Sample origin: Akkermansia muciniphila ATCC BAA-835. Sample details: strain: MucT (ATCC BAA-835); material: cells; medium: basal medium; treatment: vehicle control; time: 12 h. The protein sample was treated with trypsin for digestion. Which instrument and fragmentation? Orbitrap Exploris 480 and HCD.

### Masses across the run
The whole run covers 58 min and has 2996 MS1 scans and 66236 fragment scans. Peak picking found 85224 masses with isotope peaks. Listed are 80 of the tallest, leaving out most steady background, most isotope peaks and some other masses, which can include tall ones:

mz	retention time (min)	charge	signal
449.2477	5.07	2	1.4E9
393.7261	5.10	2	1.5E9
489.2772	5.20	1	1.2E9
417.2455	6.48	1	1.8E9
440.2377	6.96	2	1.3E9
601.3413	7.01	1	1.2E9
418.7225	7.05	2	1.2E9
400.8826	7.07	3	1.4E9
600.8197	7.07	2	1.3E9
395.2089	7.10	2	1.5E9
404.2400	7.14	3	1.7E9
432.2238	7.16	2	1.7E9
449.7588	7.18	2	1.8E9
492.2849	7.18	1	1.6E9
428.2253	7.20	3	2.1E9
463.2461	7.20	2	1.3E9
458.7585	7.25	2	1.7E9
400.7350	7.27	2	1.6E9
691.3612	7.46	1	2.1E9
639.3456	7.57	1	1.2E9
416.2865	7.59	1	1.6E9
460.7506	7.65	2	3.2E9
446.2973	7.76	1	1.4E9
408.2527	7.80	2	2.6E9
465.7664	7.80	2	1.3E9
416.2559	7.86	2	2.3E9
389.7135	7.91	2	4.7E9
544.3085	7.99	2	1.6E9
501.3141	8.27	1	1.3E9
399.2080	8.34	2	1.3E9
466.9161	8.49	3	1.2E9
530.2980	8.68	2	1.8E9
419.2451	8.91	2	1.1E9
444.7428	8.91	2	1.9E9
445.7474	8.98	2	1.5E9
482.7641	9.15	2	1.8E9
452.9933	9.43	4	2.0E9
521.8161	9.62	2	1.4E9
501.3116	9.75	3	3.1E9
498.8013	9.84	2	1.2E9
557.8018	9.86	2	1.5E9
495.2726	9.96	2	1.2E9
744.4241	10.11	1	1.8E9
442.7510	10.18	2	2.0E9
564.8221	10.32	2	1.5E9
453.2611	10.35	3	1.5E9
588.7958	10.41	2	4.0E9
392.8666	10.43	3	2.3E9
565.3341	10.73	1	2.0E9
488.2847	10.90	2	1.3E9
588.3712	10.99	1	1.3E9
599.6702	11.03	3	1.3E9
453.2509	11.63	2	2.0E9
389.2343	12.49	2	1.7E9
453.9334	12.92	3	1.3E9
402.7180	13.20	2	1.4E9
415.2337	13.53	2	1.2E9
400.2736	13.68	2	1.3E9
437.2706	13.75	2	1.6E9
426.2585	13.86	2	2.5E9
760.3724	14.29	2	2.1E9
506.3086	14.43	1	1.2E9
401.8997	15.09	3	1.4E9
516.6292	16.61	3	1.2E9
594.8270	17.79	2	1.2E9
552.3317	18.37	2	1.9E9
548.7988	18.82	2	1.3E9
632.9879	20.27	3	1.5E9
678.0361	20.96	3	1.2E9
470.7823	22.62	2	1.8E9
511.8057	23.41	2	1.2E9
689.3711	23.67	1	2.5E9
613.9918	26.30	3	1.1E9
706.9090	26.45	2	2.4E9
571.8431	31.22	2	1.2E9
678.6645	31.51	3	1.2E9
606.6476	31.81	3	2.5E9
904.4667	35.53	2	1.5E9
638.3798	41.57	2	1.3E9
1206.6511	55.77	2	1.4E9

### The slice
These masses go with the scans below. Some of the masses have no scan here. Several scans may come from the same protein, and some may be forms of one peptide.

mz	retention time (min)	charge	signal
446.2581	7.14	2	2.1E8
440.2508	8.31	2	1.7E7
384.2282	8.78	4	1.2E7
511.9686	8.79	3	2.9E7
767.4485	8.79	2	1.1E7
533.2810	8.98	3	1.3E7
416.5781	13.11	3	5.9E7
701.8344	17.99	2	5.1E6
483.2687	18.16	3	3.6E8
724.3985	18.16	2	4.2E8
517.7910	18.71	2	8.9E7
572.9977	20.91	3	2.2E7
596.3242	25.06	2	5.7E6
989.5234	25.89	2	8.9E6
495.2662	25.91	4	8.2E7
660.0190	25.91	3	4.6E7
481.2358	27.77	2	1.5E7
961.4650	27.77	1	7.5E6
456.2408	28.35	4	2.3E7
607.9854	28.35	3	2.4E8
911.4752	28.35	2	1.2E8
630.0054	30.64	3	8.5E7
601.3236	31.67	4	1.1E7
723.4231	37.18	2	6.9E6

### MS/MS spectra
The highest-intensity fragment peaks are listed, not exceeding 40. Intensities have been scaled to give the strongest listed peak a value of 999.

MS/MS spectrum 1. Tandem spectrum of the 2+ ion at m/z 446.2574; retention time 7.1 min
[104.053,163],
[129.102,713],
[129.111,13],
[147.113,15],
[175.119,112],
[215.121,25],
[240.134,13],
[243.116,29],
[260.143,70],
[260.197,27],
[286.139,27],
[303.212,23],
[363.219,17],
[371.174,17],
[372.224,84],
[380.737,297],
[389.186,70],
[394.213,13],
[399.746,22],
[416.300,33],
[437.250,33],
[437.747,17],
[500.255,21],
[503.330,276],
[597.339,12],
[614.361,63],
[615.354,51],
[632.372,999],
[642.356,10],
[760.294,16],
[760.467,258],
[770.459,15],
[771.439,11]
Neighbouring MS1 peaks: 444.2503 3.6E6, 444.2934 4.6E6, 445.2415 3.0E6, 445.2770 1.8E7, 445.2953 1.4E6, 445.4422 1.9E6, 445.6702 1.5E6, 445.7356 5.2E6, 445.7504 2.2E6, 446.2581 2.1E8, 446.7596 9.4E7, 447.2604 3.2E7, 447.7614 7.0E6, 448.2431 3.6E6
First choice: MKESLKR
Assignment confidence: near certain, 99%
Not ruled out: none in contention
From: Ketol-acid reductoisomerase (NADP(+)) (ilvC, B2URB8)
Peaks accounted for:
[104.053,163] (imm M),
[129.102,713] (n/a),
[129.111,13] (n/a),
[147.113,15] (n/a),
[175.119,112] (y1),
[215.121,25] (n/a),
[240.134,13] (n/a),
[243.116,29] (b2-NH3),
[260.143,70] (b2),
[260.197,27] (n/a),
[286.139,27] (n/a),
[303.212,23] (y2),
[363.219,17] (n/a),
[371.174,17] (b3-H2O),
[372.224,84] (y6-NH3++),
[380.737,297] (y6++),
[389.186,70] (b3),
[394.213,13] (n/a),
[399.746,22] (n/a),
[416.300,33] (y3),
[437.250,33] (precursor-H2O++),
[437.747,17] (precursor-NH3++),
[500.255,21] (n/a),
[503.330,276] (y4),
[597.339,12] (n/a),
[614.361,63] (y5-H2O),
[615.354,51] (n/a),
[632.372,999] (y5),
[642.356,10] (n/a),
[760.294,16] (n/a),
[760.467,258] (y6),
[770.459,15] (n/a),
[771.439,11] (n/a)

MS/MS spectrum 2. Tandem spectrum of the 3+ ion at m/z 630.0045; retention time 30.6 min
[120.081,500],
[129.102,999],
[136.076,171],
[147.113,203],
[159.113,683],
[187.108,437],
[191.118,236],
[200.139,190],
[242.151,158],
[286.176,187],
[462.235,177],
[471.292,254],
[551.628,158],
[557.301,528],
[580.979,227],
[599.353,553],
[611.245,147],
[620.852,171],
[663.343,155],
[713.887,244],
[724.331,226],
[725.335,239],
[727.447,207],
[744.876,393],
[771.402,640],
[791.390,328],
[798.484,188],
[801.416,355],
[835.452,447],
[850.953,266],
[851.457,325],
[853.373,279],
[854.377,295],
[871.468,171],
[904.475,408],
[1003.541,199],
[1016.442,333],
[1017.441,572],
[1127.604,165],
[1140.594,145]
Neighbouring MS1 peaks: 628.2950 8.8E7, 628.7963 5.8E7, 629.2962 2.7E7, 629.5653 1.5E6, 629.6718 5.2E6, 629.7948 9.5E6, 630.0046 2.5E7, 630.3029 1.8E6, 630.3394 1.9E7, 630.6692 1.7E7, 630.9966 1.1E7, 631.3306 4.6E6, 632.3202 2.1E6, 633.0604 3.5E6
First choice: FAKDWLEEAAKGAPNLK
Assignment confidence: near certain, 99%
Not ruled out: none in contention
From: Ketol-acid reductoisomerase (NADP(+)) (ilvC, B2URB8)
Peaks accounted for:
[120.081,500] (imm F),
[129.102,999] (y1-H2O),
[136.076,171] (n/a),
[147.113,203] (y1),
[159.113,683] (n/a),
[187.108,437] (n/a),
[191.118,236] (a2),
[200.139,190] (n/a),
[242.151,158] (n/a),
[286.176,187] (n/a),
[462.235,177] (b4),
[471.292,254] (y4),
[551.628,158] (n/a),
[557.301,528] (y15+++),
[580.979,227] (y16+++),
[599.353,553] (y6),
[611.245,147] (n/a),
[620.852,171] (y12++),
[663.343,155] (n/a),
[713.887,244] (y13++),
[724.331,226] (n/a),
[725.335,239] (n/a),
[727.447,207] (y7),
[744.876,393] (n/a),
[771.402,640] (y14++),
[791.390,328] (n/a),
[798.484,188] (y8),
[801.416,355] (n/a),
[835.452,447] (y15++),
[850.953,266] (n/a),
[851.457,325] (n/a),
[853.373,279] (n/a),
[854.377,295] (n/a),
[871.468,171] (n/a),
[904.475,408] (n/a),
[1003.541,199] (n/a),
[1016.442,333] (n/a),
[1017.441,572] (n/a),
[1127.604,165] (y11),
[1140.594,145] (n/a)

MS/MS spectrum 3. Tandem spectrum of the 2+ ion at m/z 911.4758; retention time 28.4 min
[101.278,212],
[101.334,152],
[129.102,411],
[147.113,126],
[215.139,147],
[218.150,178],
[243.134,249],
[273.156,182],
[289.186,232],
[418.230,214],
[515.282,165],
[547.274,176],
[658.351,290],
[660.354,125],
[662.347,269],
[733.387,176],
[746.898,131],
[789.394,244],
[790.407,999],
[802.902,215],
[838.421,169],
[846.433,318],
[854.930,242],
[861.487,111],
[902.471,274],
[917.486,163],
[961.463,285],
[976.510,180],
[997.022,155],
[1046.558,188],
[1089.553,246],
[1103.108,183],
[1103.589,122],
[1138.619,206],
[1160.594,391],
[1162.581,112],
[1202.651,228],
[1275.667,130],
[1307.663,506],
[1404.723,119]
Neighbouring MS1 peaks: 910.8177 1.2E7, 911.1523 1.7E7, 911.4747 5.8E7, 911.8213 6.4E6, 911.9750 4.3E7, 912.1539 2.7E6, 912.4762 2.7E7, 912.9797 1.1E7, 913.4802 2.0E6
First choice: IESGKFAKDWLEEAAK
Assignment confidence: near certain, 99%
Not ruled out: none in contention
From: Ketol-acid reductoisomerase (NADP(+)) (ilvC, B2URB8)
Peaks accounted for:
[101.278,212] (n/a),
[101.334,152] (n/a),
[129.102,411] (y1-H2O),
[147.113,126] (y1),
[215.139,147] (a2),
[218.150,178] (y2),
[243.134,249] (b2),
[273.156,182] (internal SGK),
[289.186,232] (y3),
[418.230,214] (y4),
[515.282,165] (b5),
[547.274,176] (y5),
[658.351,290] (n/a),
[660.354,125] (y6),
[662.347,269] (b6),
[733.387,176] (b7),
[746.898,131] (y13++),
[789.394,244] (n/a),
[790.407,999] (y14++),
[802.902,215] (b14++),
[838.421,169] (b15++),
[846.433,318] (y7),
[854.930,242] (y15++),
[861.487,111] (b8),
[902.471,274] (precursor-H2O++),
[917.486,163] (n/a),
[961.463,285] (y8),
[976.510,180] (b9),
[997.022,155] (n/a),
[1046.558,188] (n/a),
[1089.553,246] (y9),
[1103.108,183] (n/a),
[1103.589,122] (n/a),
[1138.619,206] (n/a),
[1160.594,391] (y10),
[1162.581,112] (b10),
[1202.651,228] (n/a),
[1275.667,130] (b11),
[1307.663,506] (y11),
[1404.723,119] (b12)

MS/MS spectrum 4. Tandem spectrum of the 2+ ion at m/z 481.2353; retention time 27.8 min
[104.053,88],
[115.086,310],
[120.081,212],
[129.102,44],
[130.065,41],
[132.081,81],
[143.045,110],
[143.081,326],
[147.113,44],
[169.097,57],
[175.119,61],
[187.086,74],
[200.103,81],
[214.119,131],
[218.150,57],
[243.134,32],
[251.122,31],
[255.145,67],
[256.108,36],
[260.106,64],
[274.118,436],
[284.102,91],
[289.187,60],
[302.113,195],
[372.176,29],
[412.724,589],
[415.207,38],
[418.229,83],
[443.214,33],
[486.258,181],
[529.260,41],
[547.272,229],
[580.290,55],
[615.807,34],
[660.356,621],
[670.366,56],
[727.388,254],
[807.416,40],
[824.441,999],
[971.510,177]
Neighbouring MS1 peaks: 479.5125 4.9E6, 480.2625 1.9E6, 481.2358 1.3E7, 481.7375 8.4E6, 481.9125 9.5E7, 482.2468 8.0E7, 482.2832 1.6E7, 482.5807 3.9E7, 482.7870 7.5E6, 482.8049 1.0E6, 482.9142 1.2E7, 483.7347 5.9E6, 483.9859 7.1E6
Relative to scan 3, this peptide measures about 860.48 Da lighter. Recurring here: that scan's y1, y2, y3, y4, y5 and y6.
First choice: DWLEEAAK
Assignment confidence: near certain, 99%
Not ruled out: none in contention
From: Ketol-acid reductoisomerase (NADP(+)) (ilvC, B2URB8)
Peaks accounted for:
[104.053,88] (n/a),
[115.086,310] (n/a),
[120.081,212] (n/a),
[129.102,44] (y1-H2O),
[130.065,41] (n/a),
[132.081,81] (n/a),
[143.045,110] (n/a),
[143.081,326] (n/a),
[147.113,44] (y1),
[169.097,57] (n/a),
[175.119,61] (n/a),
[187.086,74] (n/a),
[200.103,81] (n/a),
[214.119,131] (n/a),
[218.150,57] (y2),
[243.134,32] (n/a),
[251.122,31] (n/a),
[255.145,67] (n/a),
[256.108,36] (n/a),
[260.106,64] (n/a),
[274.118,436] (a2),
[284.102,91] (b2-H2O),
[289.187,60] (y3),
[302.113,195] (b2),
[372.176,29] (internal LEE),
[412.724,589] (n/a),
[415.207,38] (y7-NH3++),
[418.229,83] (y4),
[443.214,33] (internal LEEA),
[486.258,181] (n/a),
[529.260,41] (y5-H2O),
[547.272,229] (y5),
[580.290,55] (n/a),
[615.807,34] (n/a),
[660.356,621] (y6),
[670.366,56] (n/a),
[727.388,254] (n/a),
[807.416,40] (n/a),
[824.441,999] (n/a),
[971.510,177] (n/a)
Further peaks fit a co-eluting peptide: AAAAGMFPGGYFKR (3+, m/z 481.91): b2 (143.081), y1 (175.119), b3 (214.119), y5 (670.366), y6 (727.388), y7 (824.441), y8 (971.510)

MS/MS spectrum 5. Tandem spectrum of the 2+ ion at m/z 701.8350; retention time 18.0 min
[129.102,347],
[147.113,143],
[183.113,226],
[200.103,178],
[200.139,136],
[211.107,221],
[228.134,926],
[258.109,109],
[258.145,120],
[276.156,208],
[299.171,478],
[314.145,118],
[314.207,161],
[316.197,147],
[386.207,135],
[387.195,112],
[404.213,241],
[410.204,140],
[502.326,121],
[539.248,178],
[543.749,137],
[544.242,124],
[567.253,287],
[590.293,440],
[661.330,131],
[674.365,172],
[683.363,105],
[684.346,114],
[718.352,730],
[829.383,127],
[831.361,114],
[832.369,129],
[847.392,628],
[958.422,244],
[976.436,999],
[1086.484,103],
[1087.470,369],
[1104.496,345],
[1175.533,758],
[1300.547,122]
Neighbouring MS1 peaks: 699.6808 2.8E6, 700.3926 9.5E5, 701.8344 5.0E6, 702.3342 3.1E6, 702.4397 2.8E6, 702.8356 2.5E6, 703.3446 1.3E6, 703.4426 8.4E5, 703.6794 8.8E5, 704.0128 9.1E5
First choice: LNAQEEGAWQEK
Assignment confidence: near certain, 99%
Not ruled out: none in contention
From: Uncharacterized protein (Amuc_0349, B2UMY2)
Peaks accounted for:
[129.102,347] (y1-H2O),
[147.113,143] (y1),
[183.113,226] (n/a),
[200.103,178] (internal AQ),
[200.139,136] (a2),
[211.107,221] (b2-NH3),
[228.134,926] (b2),
[258.109,109] (internal QE),
[258.145,120] (y2-H2O),
[276.156,208] (y2),
[299.171,478] (b3),
[314.145,118] (internal NAQ),
[314.207,161] (n/a),
[316.197,147] (n/a),
[386.207,135] (y3-H2O),
[387.195,112] (n/a),
[404.213,241] (y3),
[410.204,140] (b4-NH3),
[502.326,121] (n/a),
[539.248,178] (b5-NH3),
[543.749,137] (y9-H2O++),
[544.242,124] (y9-NH3++),
[567.253,287] (n/a),
[590.293,440] (y4),
[661.330,131] (y5),
[674.365,172] (n/a),
[683.363,105] (n/a),
[684.346,114] (n/a),
[718.352,730] (y6),
[829.383,127] (y7-H2O),
[831.361,114] (n/a),
[832.369,129] (n/a),
[847.392,628] (y7),
[958.422,244] (y8-H2O),
[976.436,999] (y8),
[1086.484,103] (y9-H2O),
[1087.470,369] (y9-NH3),
[1104.496,345] (y9),
[1175.533,758] (y10),
[1300.547,122] (n/a)

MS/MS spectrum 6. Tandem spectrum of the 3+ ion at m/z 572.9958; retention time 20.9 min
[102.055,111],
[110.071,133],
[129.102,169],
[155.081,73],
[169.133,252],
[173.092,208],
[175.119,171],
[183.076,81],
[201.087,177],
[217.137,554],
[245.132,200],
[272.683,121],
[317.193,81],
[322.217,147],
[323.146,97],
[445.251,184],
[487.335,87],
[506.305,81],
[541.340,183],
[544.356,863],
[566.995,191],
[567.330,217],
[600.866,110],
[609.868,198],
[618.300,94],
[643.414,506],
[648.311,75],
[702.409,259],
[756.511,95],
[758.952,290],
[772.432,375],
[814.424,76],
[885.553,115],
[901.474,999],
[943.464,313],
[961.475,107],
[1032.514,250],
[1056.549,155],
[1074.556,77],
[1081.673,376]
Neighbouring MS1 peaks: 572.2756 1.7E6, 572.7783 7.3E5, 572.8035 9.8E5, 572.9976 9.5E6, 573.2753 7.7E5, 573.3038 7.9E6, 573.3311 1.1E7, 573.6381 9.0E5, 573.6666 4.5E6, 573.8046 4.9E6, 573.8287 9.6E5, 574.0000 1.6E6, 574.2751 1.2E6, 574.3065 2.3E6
First choice: EALGQHPVEIVGAKIR
Assignment confidence: near certain, 99%
Not ruled out: none in contention
From: Ketol-acid reductoisomerase (NADP(+)) (ilvC, B2URB8)
Peaks accounted for:
[102.055,111] (a1),
[110.071,133] (imm H),
[129.102,169] (n/a),
[155.081,73] (n/a),
[169.133,252] (n/a),
[173.092,208] (a2),
[175.119,171] (y1),
[183.076,81] (b2-H2O),
[201.087,177] (b2),
[217.137,554] (n/a),
[245.132,200] (n/a),
[272.683,121] (y5++),
[317.193,81] (n/a),
[322.217,147] (y6++),
[323.146,97] (internal GQH),
[445.251,184] (n/a),
[487.335,87] (y4),
[506.305,81] (y14+++),
[541.340,183] (y10++),
[544.356,863] (y5),
[566.995,191] (precursor-H2O+++),
[567.330,217] (precursor-H2O+++ M+1),
[600.866,110] (y11-H2O++),
[609.868,198] (y11++),
[618.300,94] (b6-H2O),
[643.414,506] (n/a),
[648.311,75] (n/a),
[702.409,259] (y13++),
[756.511,95] (y7),
[758.952,290] (y14++),
[772.432,375] (n/a),
[814.424,76] (b8-H2O),
[885.553,115] (y8),
[901.474,999] (n/a),
[943.464,313] (b9-H2O),
[961.475,107] (b9),
[1032.514,250] (n/a),
[1056.549,155] (b10-H2O),
[1074.556,77] (b10),
[1081.673,376] (y10)
Further peaks fit a co-eluting peptide: IMEEVVQAAR (2+, m/z 573.30): b2 (245.132), y3 (317.193), y4 (445.251), y7 (772.432), y8 (901.474), y9 (1032.514)

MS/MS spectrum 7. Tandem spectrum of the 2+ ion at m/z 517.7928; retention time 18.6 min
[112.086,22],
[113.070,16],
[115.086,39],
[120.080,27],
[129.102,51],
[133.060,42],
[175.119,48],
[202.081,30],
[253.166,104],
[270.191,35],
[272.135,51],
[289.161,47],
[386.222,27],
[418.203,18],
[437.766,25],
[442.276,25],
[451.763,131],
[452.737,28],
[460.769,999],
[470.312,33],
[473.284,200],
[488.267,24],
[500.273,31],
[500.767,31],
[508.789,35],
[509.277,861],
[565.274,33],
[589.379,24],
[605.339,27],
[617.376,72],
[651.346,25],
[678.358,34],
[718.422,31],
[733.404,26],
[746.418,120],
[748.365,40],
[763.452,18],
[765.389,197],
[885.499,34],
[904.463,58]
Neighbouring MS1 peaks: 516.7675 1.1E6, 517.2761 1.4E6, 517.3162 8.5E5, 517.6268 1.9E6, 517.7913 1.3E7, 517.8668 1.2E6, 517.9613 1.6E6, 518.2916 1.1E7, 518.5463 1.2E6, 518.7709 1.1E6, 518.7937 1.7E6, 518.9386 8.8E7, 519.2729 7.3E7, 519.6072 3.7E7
First choice: IRSLFERN
Assignment confidence: near certain, 99%
Not ruled out: none in contention
From: Ketol-acid reductoisomerase (NADP(+)) (ilvC, B2URB8)
Peaks accounted for:
[112.086,22] (imm R-NH3),
[113.070,16] (n/a),
[115.086,39] (n/a),
[120.080,27] (imm F),
[129.102,51] (n/a),
[133.060,42] (y1),
[175.119,48] (n/a),
[202.081,30] (n/a),
[253.166,104] (b2-NH3),
[270.191,35] (b2),
[272.135,51] (y2-NH3),
[289.161,47] (y2),
[386.222,27] (n/a),
[418.203,18] (y3),
[437.766,25] (n/a),
[442.276,25] (n/a),
[451.763,131] (b7++),
[452.737,28] (y7-NH3++),
[460.769,999] (n/a),
[470.312,33] (b4),
[473.284,200] (n/a),
[488.267,24] (n/a),
[500.273,31] (n/a),
[500.767,31] (n/a),
[508.789,35] (precursor-H2O++),
[509.277,861] (precursor-NH3++),
[565.274,33] (y4),
[589.379,24] (a5),
[605.339,27] (n/a),
[617.376,72] (b5),
[651.346,25] (n/a),
[678.358,34] (y5),
[718.422,31] (a6),
[733.404,26] (n/a),
[746.418,120] (b6),
[748.365,40] (y6-NH3),
[763.452,18] (n/a),
[765.389,197] (y6),
[885.499,34] (b7-NH3),
[904.463,58] (y7-NH3)

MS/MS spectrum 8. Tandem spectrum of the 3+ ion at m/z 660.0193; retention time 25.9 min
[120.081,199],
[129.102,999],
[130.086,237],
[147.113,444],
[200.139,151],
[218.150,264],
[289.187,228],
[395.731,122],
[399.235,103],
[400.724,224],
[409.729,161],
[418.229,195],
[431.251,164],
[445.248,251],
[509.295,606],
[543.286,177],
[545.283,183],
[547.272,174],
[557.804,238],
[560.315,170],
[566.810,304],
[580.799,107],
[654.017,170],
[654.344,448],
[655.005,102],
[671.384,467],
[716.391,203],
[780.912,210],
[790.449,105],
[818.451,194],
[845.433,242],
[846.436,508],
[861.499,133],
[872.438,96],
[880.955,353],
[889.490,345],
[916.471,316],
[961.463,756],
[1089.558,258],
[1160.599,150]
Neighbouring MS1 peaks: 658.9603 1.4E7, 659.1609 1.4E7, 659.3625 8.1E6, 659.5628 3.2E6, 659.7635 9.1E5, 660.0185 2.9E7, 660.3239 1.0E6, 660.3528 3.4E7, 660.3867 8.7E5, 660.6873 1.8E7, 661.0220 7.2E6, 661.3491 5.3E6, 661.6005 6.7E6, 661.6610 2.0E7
Against scan 3, this peptide measures about 156.10 Da heavier. Shared peaks include that scan's y2, y3, y4, y5, y7, y8, y9 and y10. Shifted by that mass, divided by the ion's charge: that scan's b2 to 399.235 (b3 here), b5 to 671.384 (b6 here), b6 to 818.451 (b7 here), b7 to 889.490 (b8 here), b14++ to 880.955 (b15++ here).
First choice: RIESGKFAKDWLEEAAK
Assignment confidence: near certain, 99%
Not ruled out: none in contention
From: Ketol-acid reductoisomerase (NADP(+)) (ilvC, B2URB8)
Peaks accounted for:
[120.081,199] (imm F),
[129.102,999] (y1-H2O),
[130.086,237] (y1-NH3),
[147.113,444] (y1),
[200.139,151] (y2-H2O),
[218.150,264] (y2),
[289.187,228] (y3),
[395.731,122] (n/a),
[399.235,103] (b3),
[400.724,224] (b7-H2O++),
[409.729,161] (b7++),
[418.229,195] (y4),
[431.251,164] (n/a),
[445.248,251] (b8++),
[509.295,606] (b9++),
[543.286,177] (b5),
[545.283,183] (y9++),
[547.272,174] (y5),
[557.804,238] (b10-H2O++),
[560.315,170] (n/a),
[566.810,304] (b10++),
[580.799,107] (y10++),
[654.017,170] (precursor-H2O+++),
[654.344,448] (n/a),
[655.005,102] (n/a),
[671.384,467] (b6),
[716.391,203] (b12++),
[780.912,210] (b13++),
[790.449,105] (n/a),
[818.451,194] (b7),
[845.433,242] (b14++),
[846.436,508] (y7),
[861.499,133] (a8),
[872.438,96] (b15-NH3++),
[880.955,353] (b15++),
[889.490,345] (b8),
[916.471,316] (b16++),
[961.463,756] (y8),
[1089.558,258] (y9),
[1160.599,150] (y10)

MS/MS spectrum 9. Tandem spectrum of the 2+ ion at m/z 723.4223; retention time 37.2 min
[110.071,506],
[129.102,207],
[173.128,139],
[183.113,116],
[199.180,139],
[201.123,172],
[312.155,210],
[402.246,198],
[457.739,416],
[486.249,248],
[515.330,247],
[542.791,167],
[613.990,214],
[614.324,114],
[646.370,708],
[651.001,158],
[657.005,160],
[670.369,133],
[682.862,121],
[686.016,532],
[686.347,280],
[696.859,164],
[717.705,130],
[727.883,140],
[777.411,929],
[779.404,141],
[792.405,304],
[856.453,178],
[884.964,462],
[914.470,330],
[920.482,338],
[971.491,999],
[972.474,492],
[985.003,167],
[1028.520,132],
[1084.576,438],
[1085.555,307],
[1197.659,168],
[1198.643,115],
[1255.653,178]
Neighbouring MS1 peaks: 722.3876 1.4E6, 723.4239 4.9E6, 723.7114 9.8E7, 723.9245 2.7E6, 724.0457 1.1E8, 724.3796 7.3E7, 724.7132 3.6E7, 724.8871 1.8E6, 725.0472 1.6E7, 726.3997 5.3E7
First choice: LIVDLIYNGGIQK
Assignment confidence: toss-up, 60%
Not ruled out: none in contention
From: Ketol-acid reductoisomerase (NADP(+)) (ilvC, B2URB8), if the peptide is right
Peaks accounted for:
[110.071,506] (n/a),
[129.102,207] (y1-H2O),
[173.128,139] (n/a),
[183.113,116] (n/a),
[199.180,139] (a2),
[201.123,172] (n/a),
[312.155,210] (n/a),
[402.246,198] (n/a),
[457.739,416] (n/a),
[486.249,248] (n/a),
[515.330,247] (n/a),
[542.791,167] (n/a),
[613.990,214] (n/a),
[614.324,114] (n/a),
[646.370,708] (n/a),
[651.001,158] (n/a),
[657.005,160] (n/a),
[670.369,133] (n/a),
[682.862,121] (n/a),
[686.016,532] (n/a),
[686.347,280] (n/a),
[696.859,164] (n/a),
[717.705,130] (n/a),
[727.883,140] (n/a),
[777.411,929] (n/a),
[779.404,141] (y7),
[792.405,304] (n/a),
[856.453,178] (n/a),
[884.964,462] (n/a),
[914.470,330] (n/a),
[920.482,338] (n/a),
[971.491,999] (n/a),
[972.474,492] (n/a),
[985.003,167] (n/a),
[1028.520,132] (n/a),
[1084.576,438] (n/a),
[1085.555,307] (n/a),
[1197.659,168] (n/a),
[1198.643,115] (n/a),
[1255.653,178] (n/a)
Further peaks fit a co-eluting peptide: LSEAGKEDAALLGHMMLAVGR (3+, m/z 723.71): b2 (201.123), y4 (402.246), y5 (515.330), y6 (646.370), y7 (777.411), y8 (914.470), y9 (971.491), y10 (1084.576), y11 (1197.659), b13 (1255.653)

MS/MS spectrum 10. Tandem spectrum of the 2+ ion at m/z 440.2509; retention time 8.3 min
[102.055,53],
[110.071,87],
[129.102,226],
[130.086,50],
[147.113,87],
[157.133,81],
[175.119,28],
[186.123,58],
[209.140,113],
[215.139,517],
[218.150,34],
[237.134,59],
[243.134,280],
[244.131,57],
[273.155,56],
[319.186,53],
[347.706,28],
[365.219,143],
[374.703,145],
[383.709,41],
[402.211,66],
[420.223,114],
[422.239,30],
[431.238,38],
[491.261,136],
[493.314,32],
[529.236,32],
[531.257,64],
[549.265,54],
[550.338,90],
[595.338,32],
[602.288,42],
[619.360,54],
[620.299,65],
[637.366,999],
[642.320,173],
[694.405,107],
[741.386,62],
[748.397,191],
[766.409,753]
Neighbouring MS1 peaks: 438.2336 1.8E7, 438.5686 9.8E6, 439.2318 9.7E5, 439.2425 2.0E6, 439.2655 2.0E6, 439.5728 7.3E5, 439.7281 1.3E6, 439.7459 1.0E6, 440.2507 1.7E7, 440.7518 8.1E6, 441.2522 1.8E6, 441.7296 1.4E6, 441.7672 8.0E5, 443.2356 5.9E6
Compared with scan 3, this peptide measures about 942.45 Da lighter. The peaks in common include scan 3's b2, y1 and y2. Moved by the same mass, divided by the ion's charge: that scan's y11 to 365.219 (y3 here), y14++ to 319.186 (y6++ here), y15++ to 383.709 (y7++ here).
First choice: IESGKFAK
Assignment confidence: near certain, 99%
Not ruled out: none in contention
From: Ketol-acid reductoisomerase (NADP(+)) (ilvC, B2URB8)
Peaks accounted for:
[102.055,53] (imm E),
[110.071,87] (n/a),
[129.102,226] (y1-H2O),
[130.086,50] (y1-NH3),
[147.113,87] (y1),
[157.133,81] (n/a),
[175.119,28] (n/a),
[186.123,58] (internal GK),
[209.140,113] (n/a),
[215.139,517] (a2),
[218.150,34] (y2),
[237.134,59] (n/a),
[243.134,280] (b2),
[244.131,57] (n/a),
[273.155,56] (internal SGK),
[319.186,53] (y6++),
[347.706,28] (n/a),
[365.219,143] (y3),
[374.703,145] (y7-H2O++),
[383.709,41] (y7++),
[402.211,66] (n/a),
[420.223,114] (internal SGKF),
[422.239,30] (n/a),
[431.238,38] (n/a),
[491.261,136] (n/a),
[493.314,32] (y4),
[529.236,32] (n/a),
[531.257,64] (n/a),
[549.265,54] (n/a),
[550.338,90] (y5),
[595.338,32] (n/a),
[602.288,42] (n/a),
[619.360,54] (y6-H2O),
[620.299,65] (n/a),
[637.366,999] (y6),
[642.320,173] (n/a),
[694.405,107] (n/a),
[741.386,62] (n/a),
[748.397,191] (y7-H2O),
[766.409,753] (y7)

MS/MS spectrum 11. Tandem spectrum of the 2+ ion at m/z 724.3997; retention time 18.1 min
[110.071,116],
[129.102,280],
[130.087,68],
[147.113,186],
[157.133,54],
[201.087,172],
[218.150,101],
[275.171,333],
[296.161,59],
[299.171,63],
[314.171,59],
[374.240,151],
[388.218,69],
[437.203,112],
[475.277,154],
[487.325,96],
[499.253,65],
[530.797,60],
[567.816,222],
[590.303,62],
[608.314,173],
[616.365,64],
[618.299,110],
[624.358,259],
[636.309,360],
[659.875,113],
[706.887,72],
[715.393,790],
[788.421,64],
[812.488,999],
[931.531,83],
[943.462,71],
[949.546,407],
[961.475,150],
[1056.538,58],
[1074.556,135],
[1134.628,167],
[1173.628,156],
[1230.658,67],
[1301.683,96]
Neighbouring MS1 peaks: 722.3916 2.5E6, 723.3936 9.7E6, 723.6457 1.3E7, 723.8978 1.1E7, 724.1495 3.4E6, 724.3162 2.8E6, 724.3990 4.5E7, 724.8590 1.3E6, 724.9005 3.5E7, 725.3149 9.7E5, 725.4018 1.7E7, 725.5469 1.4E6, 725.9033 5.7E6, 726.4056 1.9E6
Relative to scan 6, the neutral mass is about 269.18 Da lighter. The peaks in common include scan 6's b2, b9 and b10. Moved by the same mass: that scan's y4 to 218.150 (y2 here), y5 to 275.171 (y3 here), y7 to 487.325 (y5 here), y8 to 616.365 (y6 here), y10 to 812.488 (y8 here).
First choice: EALGQHPVEIVGAK
Assignment confidence: near certain, 99%
Not ruled out: none in contention
From: Ketol-acid reductoisomerase (NADP(+)) (ilvC, B2URB8)
Peaks accounted for:
[110.071,116] (imm H),
[129.102,280] (y1-H2O),
[130.087,68] (y1-NH3),
[147.113,186] (y1),
[157.133,54] (n/a),
[201.087,172] (b2),
[218.150,101] (y2),
[275.171,333] (y3),
[296.161,59] (b3-H2O),
[299.171,63] (internal LGQ),
[314.171,59] (b3),
[374.240,151] (y4),
[388.218,69] (n/a),
[437.203,112] (n/a),
[475.277,154] (y9++),
[487.325,96] (y5),
[499.253,65] (b5),
[530.797,60] (y10-NH3++),
[567.816,222] (y11++),
[590.303,62] (n/a),
[608.314,173] (a6),
[616.365,64] (y6),
[618.299,110] (b6-H2O),
[624.358,259] (y12++),
[636.309,360] (b6),
[659.875,113] (y13++),
[706.887,72] (n/a),
[715.393,790] (precursor-H2O++),
[788.421,64] (n/a),
[812.488,999] (y8),
[931.531,83] (y9-H2O),
[943.462,71] (b9-H2O),
[949.546,407] (y9),
[961.475,150] (b9),
[1056.538,58] (b10-H2O),
[1074.556,135] (b10),
[1134.628,167] (y11),
[1173.628,156] (b11),
[1230.658,67] (b12),
[1301.683,96] (b13)

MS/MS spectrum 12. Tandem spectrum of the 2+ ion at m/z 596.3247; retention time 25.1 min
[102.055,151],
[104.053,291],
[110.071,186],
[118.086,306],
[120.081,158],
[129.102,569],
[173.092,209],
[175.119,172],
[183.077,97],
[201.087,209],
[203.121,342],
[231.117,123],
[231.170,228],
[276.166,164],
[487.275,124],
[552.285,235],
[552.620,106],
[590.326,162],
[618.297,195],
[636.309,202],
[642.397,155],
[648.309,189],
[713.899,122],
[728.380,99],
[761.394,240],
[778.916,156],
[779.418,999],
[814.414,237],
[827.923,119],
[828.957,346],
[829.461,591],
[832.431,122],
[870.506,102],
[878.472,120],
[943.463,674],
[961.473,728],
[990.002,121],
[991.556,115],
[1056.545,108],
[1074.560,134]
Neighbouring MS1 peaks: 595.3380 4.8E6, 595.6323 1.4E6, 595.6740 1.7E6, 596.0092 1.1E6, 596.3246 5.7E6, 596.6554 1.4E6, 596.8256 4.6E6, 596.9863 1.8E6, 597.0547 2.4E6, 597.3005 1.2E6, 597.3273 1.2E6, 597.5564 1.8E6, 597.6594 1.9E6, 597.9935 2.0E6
Relative to scan 11, the neutral mass is about 256.15 Da lighter. Shared peaks include that scan's b2, b6, b9 and b10. Moved by the same mass: scan 11's y4 to 118.086 (y1 here), y5 to 231.170 (y2 here), y11 to 878.472 (y8 here).
First choice: EALGQHPVEIV
Assignment confidence: near certain, 99%
Not ruled out: none in contention
From: Ketol-acid reductoisomerase (NADP(+)) (ilvC, B2URB8)
Peaks accounted for:
[102.055,151] (a1),
[104.053,291] (n/a),
[110.071,186] (imm H),
[118.086,306] (y1),
[120.081,158] (n/a),
[129.102,569] (n/a),
[173.092,209] (a2),
[175.119,172] (n/a),
[183.077,97] (b2-H2O),
[201.087,209] (b2),
[203.121,342] (n/a),
[231.117,123] (n/a),
[231.170,228] (y2),
[276.166,164] (n/a),
[487.275,124] (y9-H2O++),
[552.285,235] (n/a),
[552.620,106] (n/a),
[590.326,162] (n/a),
[618.297,195] (b6-H2O),
[636.309,202] (b6),
[642.397,155] (n/a),
[648.309,189] (n/a),
[713.899,122] (n/a),
[728.380,99] (n/a),
[761.394,240] (n/a),
[778.916,156] (n/a),
[779.418,999] (n/a),
[814.414,237] (b8-H2O),
[827.923,119] (n/a),
[828.957,346] (n/a),
[829.461,591] (n/a),
[832.431,122] (b8),
[870.506,102] (n/a),
[878.472,120] (y8),
[943.463,674] (b9-H2O),
[961.473,728] (b9),
[990.002,121] (n/a),
[991.556,115] (y9),
[1056.545,108] (b10-H2O),
[1074.560,134] (b10)

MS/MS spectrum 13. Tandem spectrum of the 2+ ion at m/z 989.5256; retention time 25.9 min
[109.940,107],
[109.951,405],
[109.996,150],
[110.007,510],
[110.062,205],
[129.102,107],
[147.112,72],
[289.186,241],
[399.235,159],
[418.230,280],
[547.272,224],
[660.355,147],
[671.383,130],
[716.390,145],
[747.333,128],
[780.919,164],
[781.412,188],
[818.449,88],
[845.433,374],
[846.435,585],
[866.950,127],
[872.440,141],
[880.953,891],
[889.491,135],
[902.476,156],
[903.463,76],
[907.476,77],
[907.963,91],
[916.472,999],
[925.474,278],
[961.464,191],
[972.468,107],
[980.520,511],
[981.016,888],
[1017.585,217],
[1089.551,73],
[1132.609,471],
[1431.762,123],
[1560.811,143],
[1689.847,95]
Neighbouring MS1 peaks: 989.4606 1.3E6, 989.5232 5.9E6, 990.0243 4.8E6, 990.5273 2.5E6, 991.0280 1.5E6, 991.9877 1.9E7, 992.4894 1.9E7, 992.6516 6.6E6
Same neutral mass as scan 8, in a different charge state and at about the same time. Recurring here: scan 8's b16++, y1, y3, y4, y5, y7, y8 and y9.
First choice: RIESGKFAKDWLEEAAK
Assignment confidence: near certain, 99%
Not ruled out: none in contention
From: Ketol-acid reductoisomerase (NADP(+)) (ilvC, B2URB8)
Peaks accounted for:
[109.940,107] (n/a),
[109.951,405] (n/a),
[109.996,150] (n/a),
[110.007,510] (n/a),
[110.062,205] (n/a),
[129.102,107] (y1-H2O),
[147.112,72] (y1),
[289.186,241] (y3),
[399.235,159] (b3),
[418.230,280] (y4),
[547.272,224] (y5),
[660.355,147] (y6),
[671.383,130] (b6),
[716.390,145] (b12++),
[747.333,128] (n/a),
[780.919,164] (b13++),
[781.412,188] (y14-H2O++),
[818.449,88] (b7),
[845.433,374] (b14++),
[846.435,585] (y7),
[866.950,127] (n/a),
[872.440,141] (b15-NH3++),
[880.953,891] (b15++),
[889.491,135] (b8),
[902.476,156] (y16-H2O++),
[903.463,76] (n/a),
[907.476,77] (n/a),
[907.963,91] (b16-NH3++),
[916.472,999] (b16++),
[925.474,278] (n/a),
[961.464,191] (y8),
[972.468,107] (n/a),
[980.520,511] (precursor-H2O++),
[981.016,888] (precursor-NH3++),
[1017.585,217] (b9),
[1089.551,73] (y9),
[1132.609,471] (b10),
[1431.762,123] (b12),
[1560.811,143] (b13),
[1689.847,95] (b14)

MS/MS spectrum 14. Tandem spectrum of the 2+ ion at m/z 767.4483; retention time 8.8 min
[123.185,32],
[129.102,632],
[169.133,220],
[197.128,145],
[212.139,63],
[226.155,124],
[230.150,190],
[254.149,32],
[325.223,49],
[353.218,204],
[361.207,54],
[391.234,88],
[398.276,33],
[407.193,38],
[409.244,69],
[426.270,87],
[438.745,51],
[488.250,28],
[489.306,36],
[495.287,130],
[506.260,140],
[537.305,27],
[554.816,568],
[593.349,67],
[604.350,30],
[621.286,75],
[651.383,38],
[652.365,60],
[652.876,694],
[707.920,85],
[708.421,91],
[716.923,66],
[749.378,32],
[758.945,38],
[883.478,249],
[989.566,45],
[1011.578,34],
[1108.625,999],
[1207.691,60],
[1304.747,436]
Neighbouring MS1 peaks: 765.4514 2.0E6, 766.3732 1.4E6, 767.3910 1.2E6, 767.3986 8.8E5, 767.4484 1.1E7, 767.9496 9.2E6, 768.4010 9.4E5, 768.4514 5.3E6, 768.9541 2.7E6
First choice: TKPVPKPRPHYIT
Assignment confidence: near certain, 99%
Not ruled out: none in contention
From: Lipoprotein (CXT95_01735, A0AAX0WNF6)
Peaks accounted for:
[123.185,32] (n/a),
[129.102,632] (n/a),
[169.133,220] (internal PV-CO),
[197.128,145] (internal PV),
[212.139,63] (b2-H2O),
[226.155,124] (internal KP),
[230.150,190] (b2),
[254.149,32] (n/a),
[325.223,49] (internal KPV),
[353.218,204] (n/a),
[361.207,54] (n/a),
[391.234,88] (n/a),
[398.276,33] (a4),
[407.193,38] (n/a),
[409.244,69] (b4-NH3),
[426.270,87] (b4),
[438.745,51] (n/a),
[488.250,28] (n/a),
[489.306,36] (n/a),
[495.287,130] (n/a),
[506.260,140] (n/a),
[537.305,27] (n/a),
[554.816,568] (y9++),
[593.349,67] (n/a),
[604.350,30] (y10++),
[621.286,75] (n/a),
[651.383,38] (b11++),
[652.365,60] (n/a),
[652.876,694] (y11++),
[707.920,85] (b12++),
[708.421,91] (b12++ M+1),
[716.923,66] (y12++),
[749.378,32] (n/a),
[758.945,38] (n/a),
[883.478,249] (y7),
[989.566,45] (n/a),
[1011.578,34] (y8),
[1108.625,999] (y9),
[1207.691,60] (y10),
[1304.747,436] (y11)

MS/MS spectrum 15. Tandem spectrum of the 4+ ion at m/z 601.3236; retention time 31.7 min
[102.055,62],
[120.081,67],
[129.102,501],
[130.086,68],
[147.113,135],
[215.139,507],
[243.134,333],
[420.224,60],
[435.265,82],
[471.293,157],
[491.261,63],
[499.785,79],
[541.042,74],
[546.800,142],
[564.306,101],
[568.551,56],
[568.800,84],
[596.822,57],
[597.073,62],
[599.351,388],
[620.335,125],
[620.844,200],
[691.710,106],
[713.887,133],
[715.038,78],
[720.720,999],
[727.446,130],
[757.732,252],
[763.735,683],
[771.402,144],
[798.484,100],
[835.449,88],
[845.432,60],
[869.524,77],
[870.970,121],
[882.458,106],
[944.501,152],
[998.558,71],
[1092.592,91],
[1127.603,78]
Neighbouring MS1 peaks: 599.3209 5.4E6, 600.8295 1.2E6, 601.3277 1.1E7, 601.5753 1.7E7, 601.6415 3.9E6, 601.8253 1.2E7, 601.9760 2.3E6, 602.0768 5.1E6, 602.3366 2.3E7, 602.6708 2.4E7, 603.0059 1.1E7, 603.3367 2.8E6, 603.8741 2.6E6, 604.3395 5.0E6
Relative to scan 2, this peptide measures about 514.27 Da heavier. Recurring here: scan 2's y6, y7, y8, y11, y12++, y13++, y14++ and y15++.
First choice: IESGKFAKDWLEEAAKGAPNLK
Assignment confidence: near certain, 99%
Not ruled out: none in contention
From: Ketol-acid reductoisomerase (NADP(+)) (ilvC, B2URB8)
Peaks accounted for:
[102.055,62] (imm E),
[120.081,67] (imm F),
[129.102,501] (y1-H2O),
[130.086,68] (y1-NH3),
[147.113,135] (y1),
[215.139,507] (a2),
[243.134,333] (b2),
[420.224,60] (internal SGKF),
[435.265,82] (y9++),
[471.293,157] (y4),
[491.261,63] (n/a),
[499.785,79] (y10++),
[541.042,74] (n/a),
[546.800,142] (n/a),
[564.306,101] (y11++),
[568.551,56] (n/a),
[568.800,84] (n/a),
[596.822,57] (precursor-H2O++++),
[597.073,62] (precursor-NH3++++),
[599.351,388] (y6),
[620.335,125] (n/a),
[620.844,200] (y12++),
[691.710,106] (y19+++),
[713.887,133] (y13++),
[715.038,78] (b20+++),
[720.720,999] (y20+++),
[727.446,130] (y7),
[757.732,252] (n/a),
[763.735,683] (y21+++),
[771.402,144] (y14++),
[798.484,100] (y8),
[835.449,88] (y15++),
[845.432,60] (n/a),
[869.524,77] (y9),
[870.970,121] (y16++),
[882.458,106] (n/a),
[944.501,152] (y17++),
[998.558,71] (y10),
[1092.592,91] (n/a),
[1127.603,78] (y11)

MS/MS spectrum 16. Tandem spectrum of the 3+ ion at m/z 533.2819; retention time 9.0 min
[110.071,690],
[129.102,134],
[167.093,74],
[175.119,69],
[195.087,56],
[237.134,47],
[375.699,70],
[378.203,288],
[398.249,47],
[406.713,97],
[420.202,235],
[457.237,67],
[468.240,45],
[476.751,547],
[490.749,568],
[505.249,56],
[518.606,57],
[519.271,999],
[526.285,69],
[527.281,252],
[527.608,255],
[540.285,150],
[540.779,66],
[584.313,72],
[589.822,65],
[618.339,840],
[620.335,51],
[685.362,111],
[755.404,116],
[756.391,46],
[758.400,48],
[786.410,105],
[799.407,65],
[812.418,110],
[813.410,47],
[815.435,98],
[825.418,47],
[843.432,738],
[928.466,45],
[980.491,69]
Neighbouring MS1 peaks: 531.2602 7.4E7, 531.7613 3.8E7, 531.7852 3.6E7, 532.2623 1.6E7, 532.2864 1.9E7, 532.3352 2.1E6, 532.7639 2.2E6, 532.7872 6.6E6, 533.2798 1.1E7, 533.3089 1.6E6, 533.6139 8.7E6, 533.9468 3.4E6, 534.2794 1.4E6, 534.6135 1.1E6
First choice: no confident match

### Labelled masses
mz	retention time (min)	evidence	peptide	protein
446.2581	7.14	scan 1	MKESLKR	ilvC
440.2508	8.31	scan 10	IESGKFAK	ilvC
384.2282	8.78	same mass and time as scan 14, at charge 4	TKPVPKPRPHYIT	Lipoprotein (A0AAX0WNF6)
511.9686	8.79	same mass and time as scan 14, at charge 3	TKPVPKPRPHYIT	Lipoprotein (A0AAX0WNF6)
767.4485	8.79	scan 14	TKPVPKPRPHYIT	Lipoprotein (A0AAX0WNF6)
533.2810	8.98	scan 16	unassigned	-
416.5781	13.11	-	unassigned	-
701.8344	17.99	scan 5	LNAQEEGAWQEK	Uncharacterized protein (B2UMY2)
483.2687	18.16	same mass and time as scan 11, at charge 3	EALGQHPVEIVGAK	ilvC
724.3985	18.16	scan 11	EALGQHPVEIVGAK	ilvC
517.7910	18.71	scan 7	IRSLFERN	ilvC
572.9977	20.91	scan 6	EALGQHPVEIVGAKIR	ilvC
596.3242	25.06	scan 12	EALGQHPVEIV	ilvC
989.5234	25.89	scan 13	RIESGKFAKDWLEEAAK	ilvC
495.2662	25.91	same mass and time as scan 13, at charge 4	RIESGKFAKDWLEEAAK	ilvC
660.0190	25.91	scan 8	RIESGKFAKDWLEEAAK	ilvC
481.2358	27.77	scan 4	DWLEEAAK	ilvC
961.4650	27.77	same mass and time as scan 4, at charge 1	DWLEEAAK	ilvC
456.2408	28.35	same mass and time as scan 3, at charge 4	IESGKFAKDWLEEAAK	ilvC
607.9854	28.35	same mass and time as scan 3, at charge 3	IESGKFAKDWLEEAAK	ilvC
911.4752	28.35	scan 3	IESGKFAKDWLEEAAK	ilvC
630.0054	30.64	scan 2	FAKDWLEEAAKGAPNLK	ilvC
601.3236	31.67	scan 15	IESGKFAKDWLEEAAKGAPNLK	ilvC
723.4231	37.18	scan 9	LIVDLIYNGGIQK (uncertain)	ilvC, if the peptide is right

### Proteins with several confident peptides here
- Scans 1, 2, 3, 4, 6, 7, 8, 10, 11, 12, 13 and 15: 11 peptides of Ketol-acid reductoisomerase (NADP(+)) (ilvC, B2URB8). These scans cover residues 273-301 and 305-326 of its 326 residues. Scan 9 may belong here too.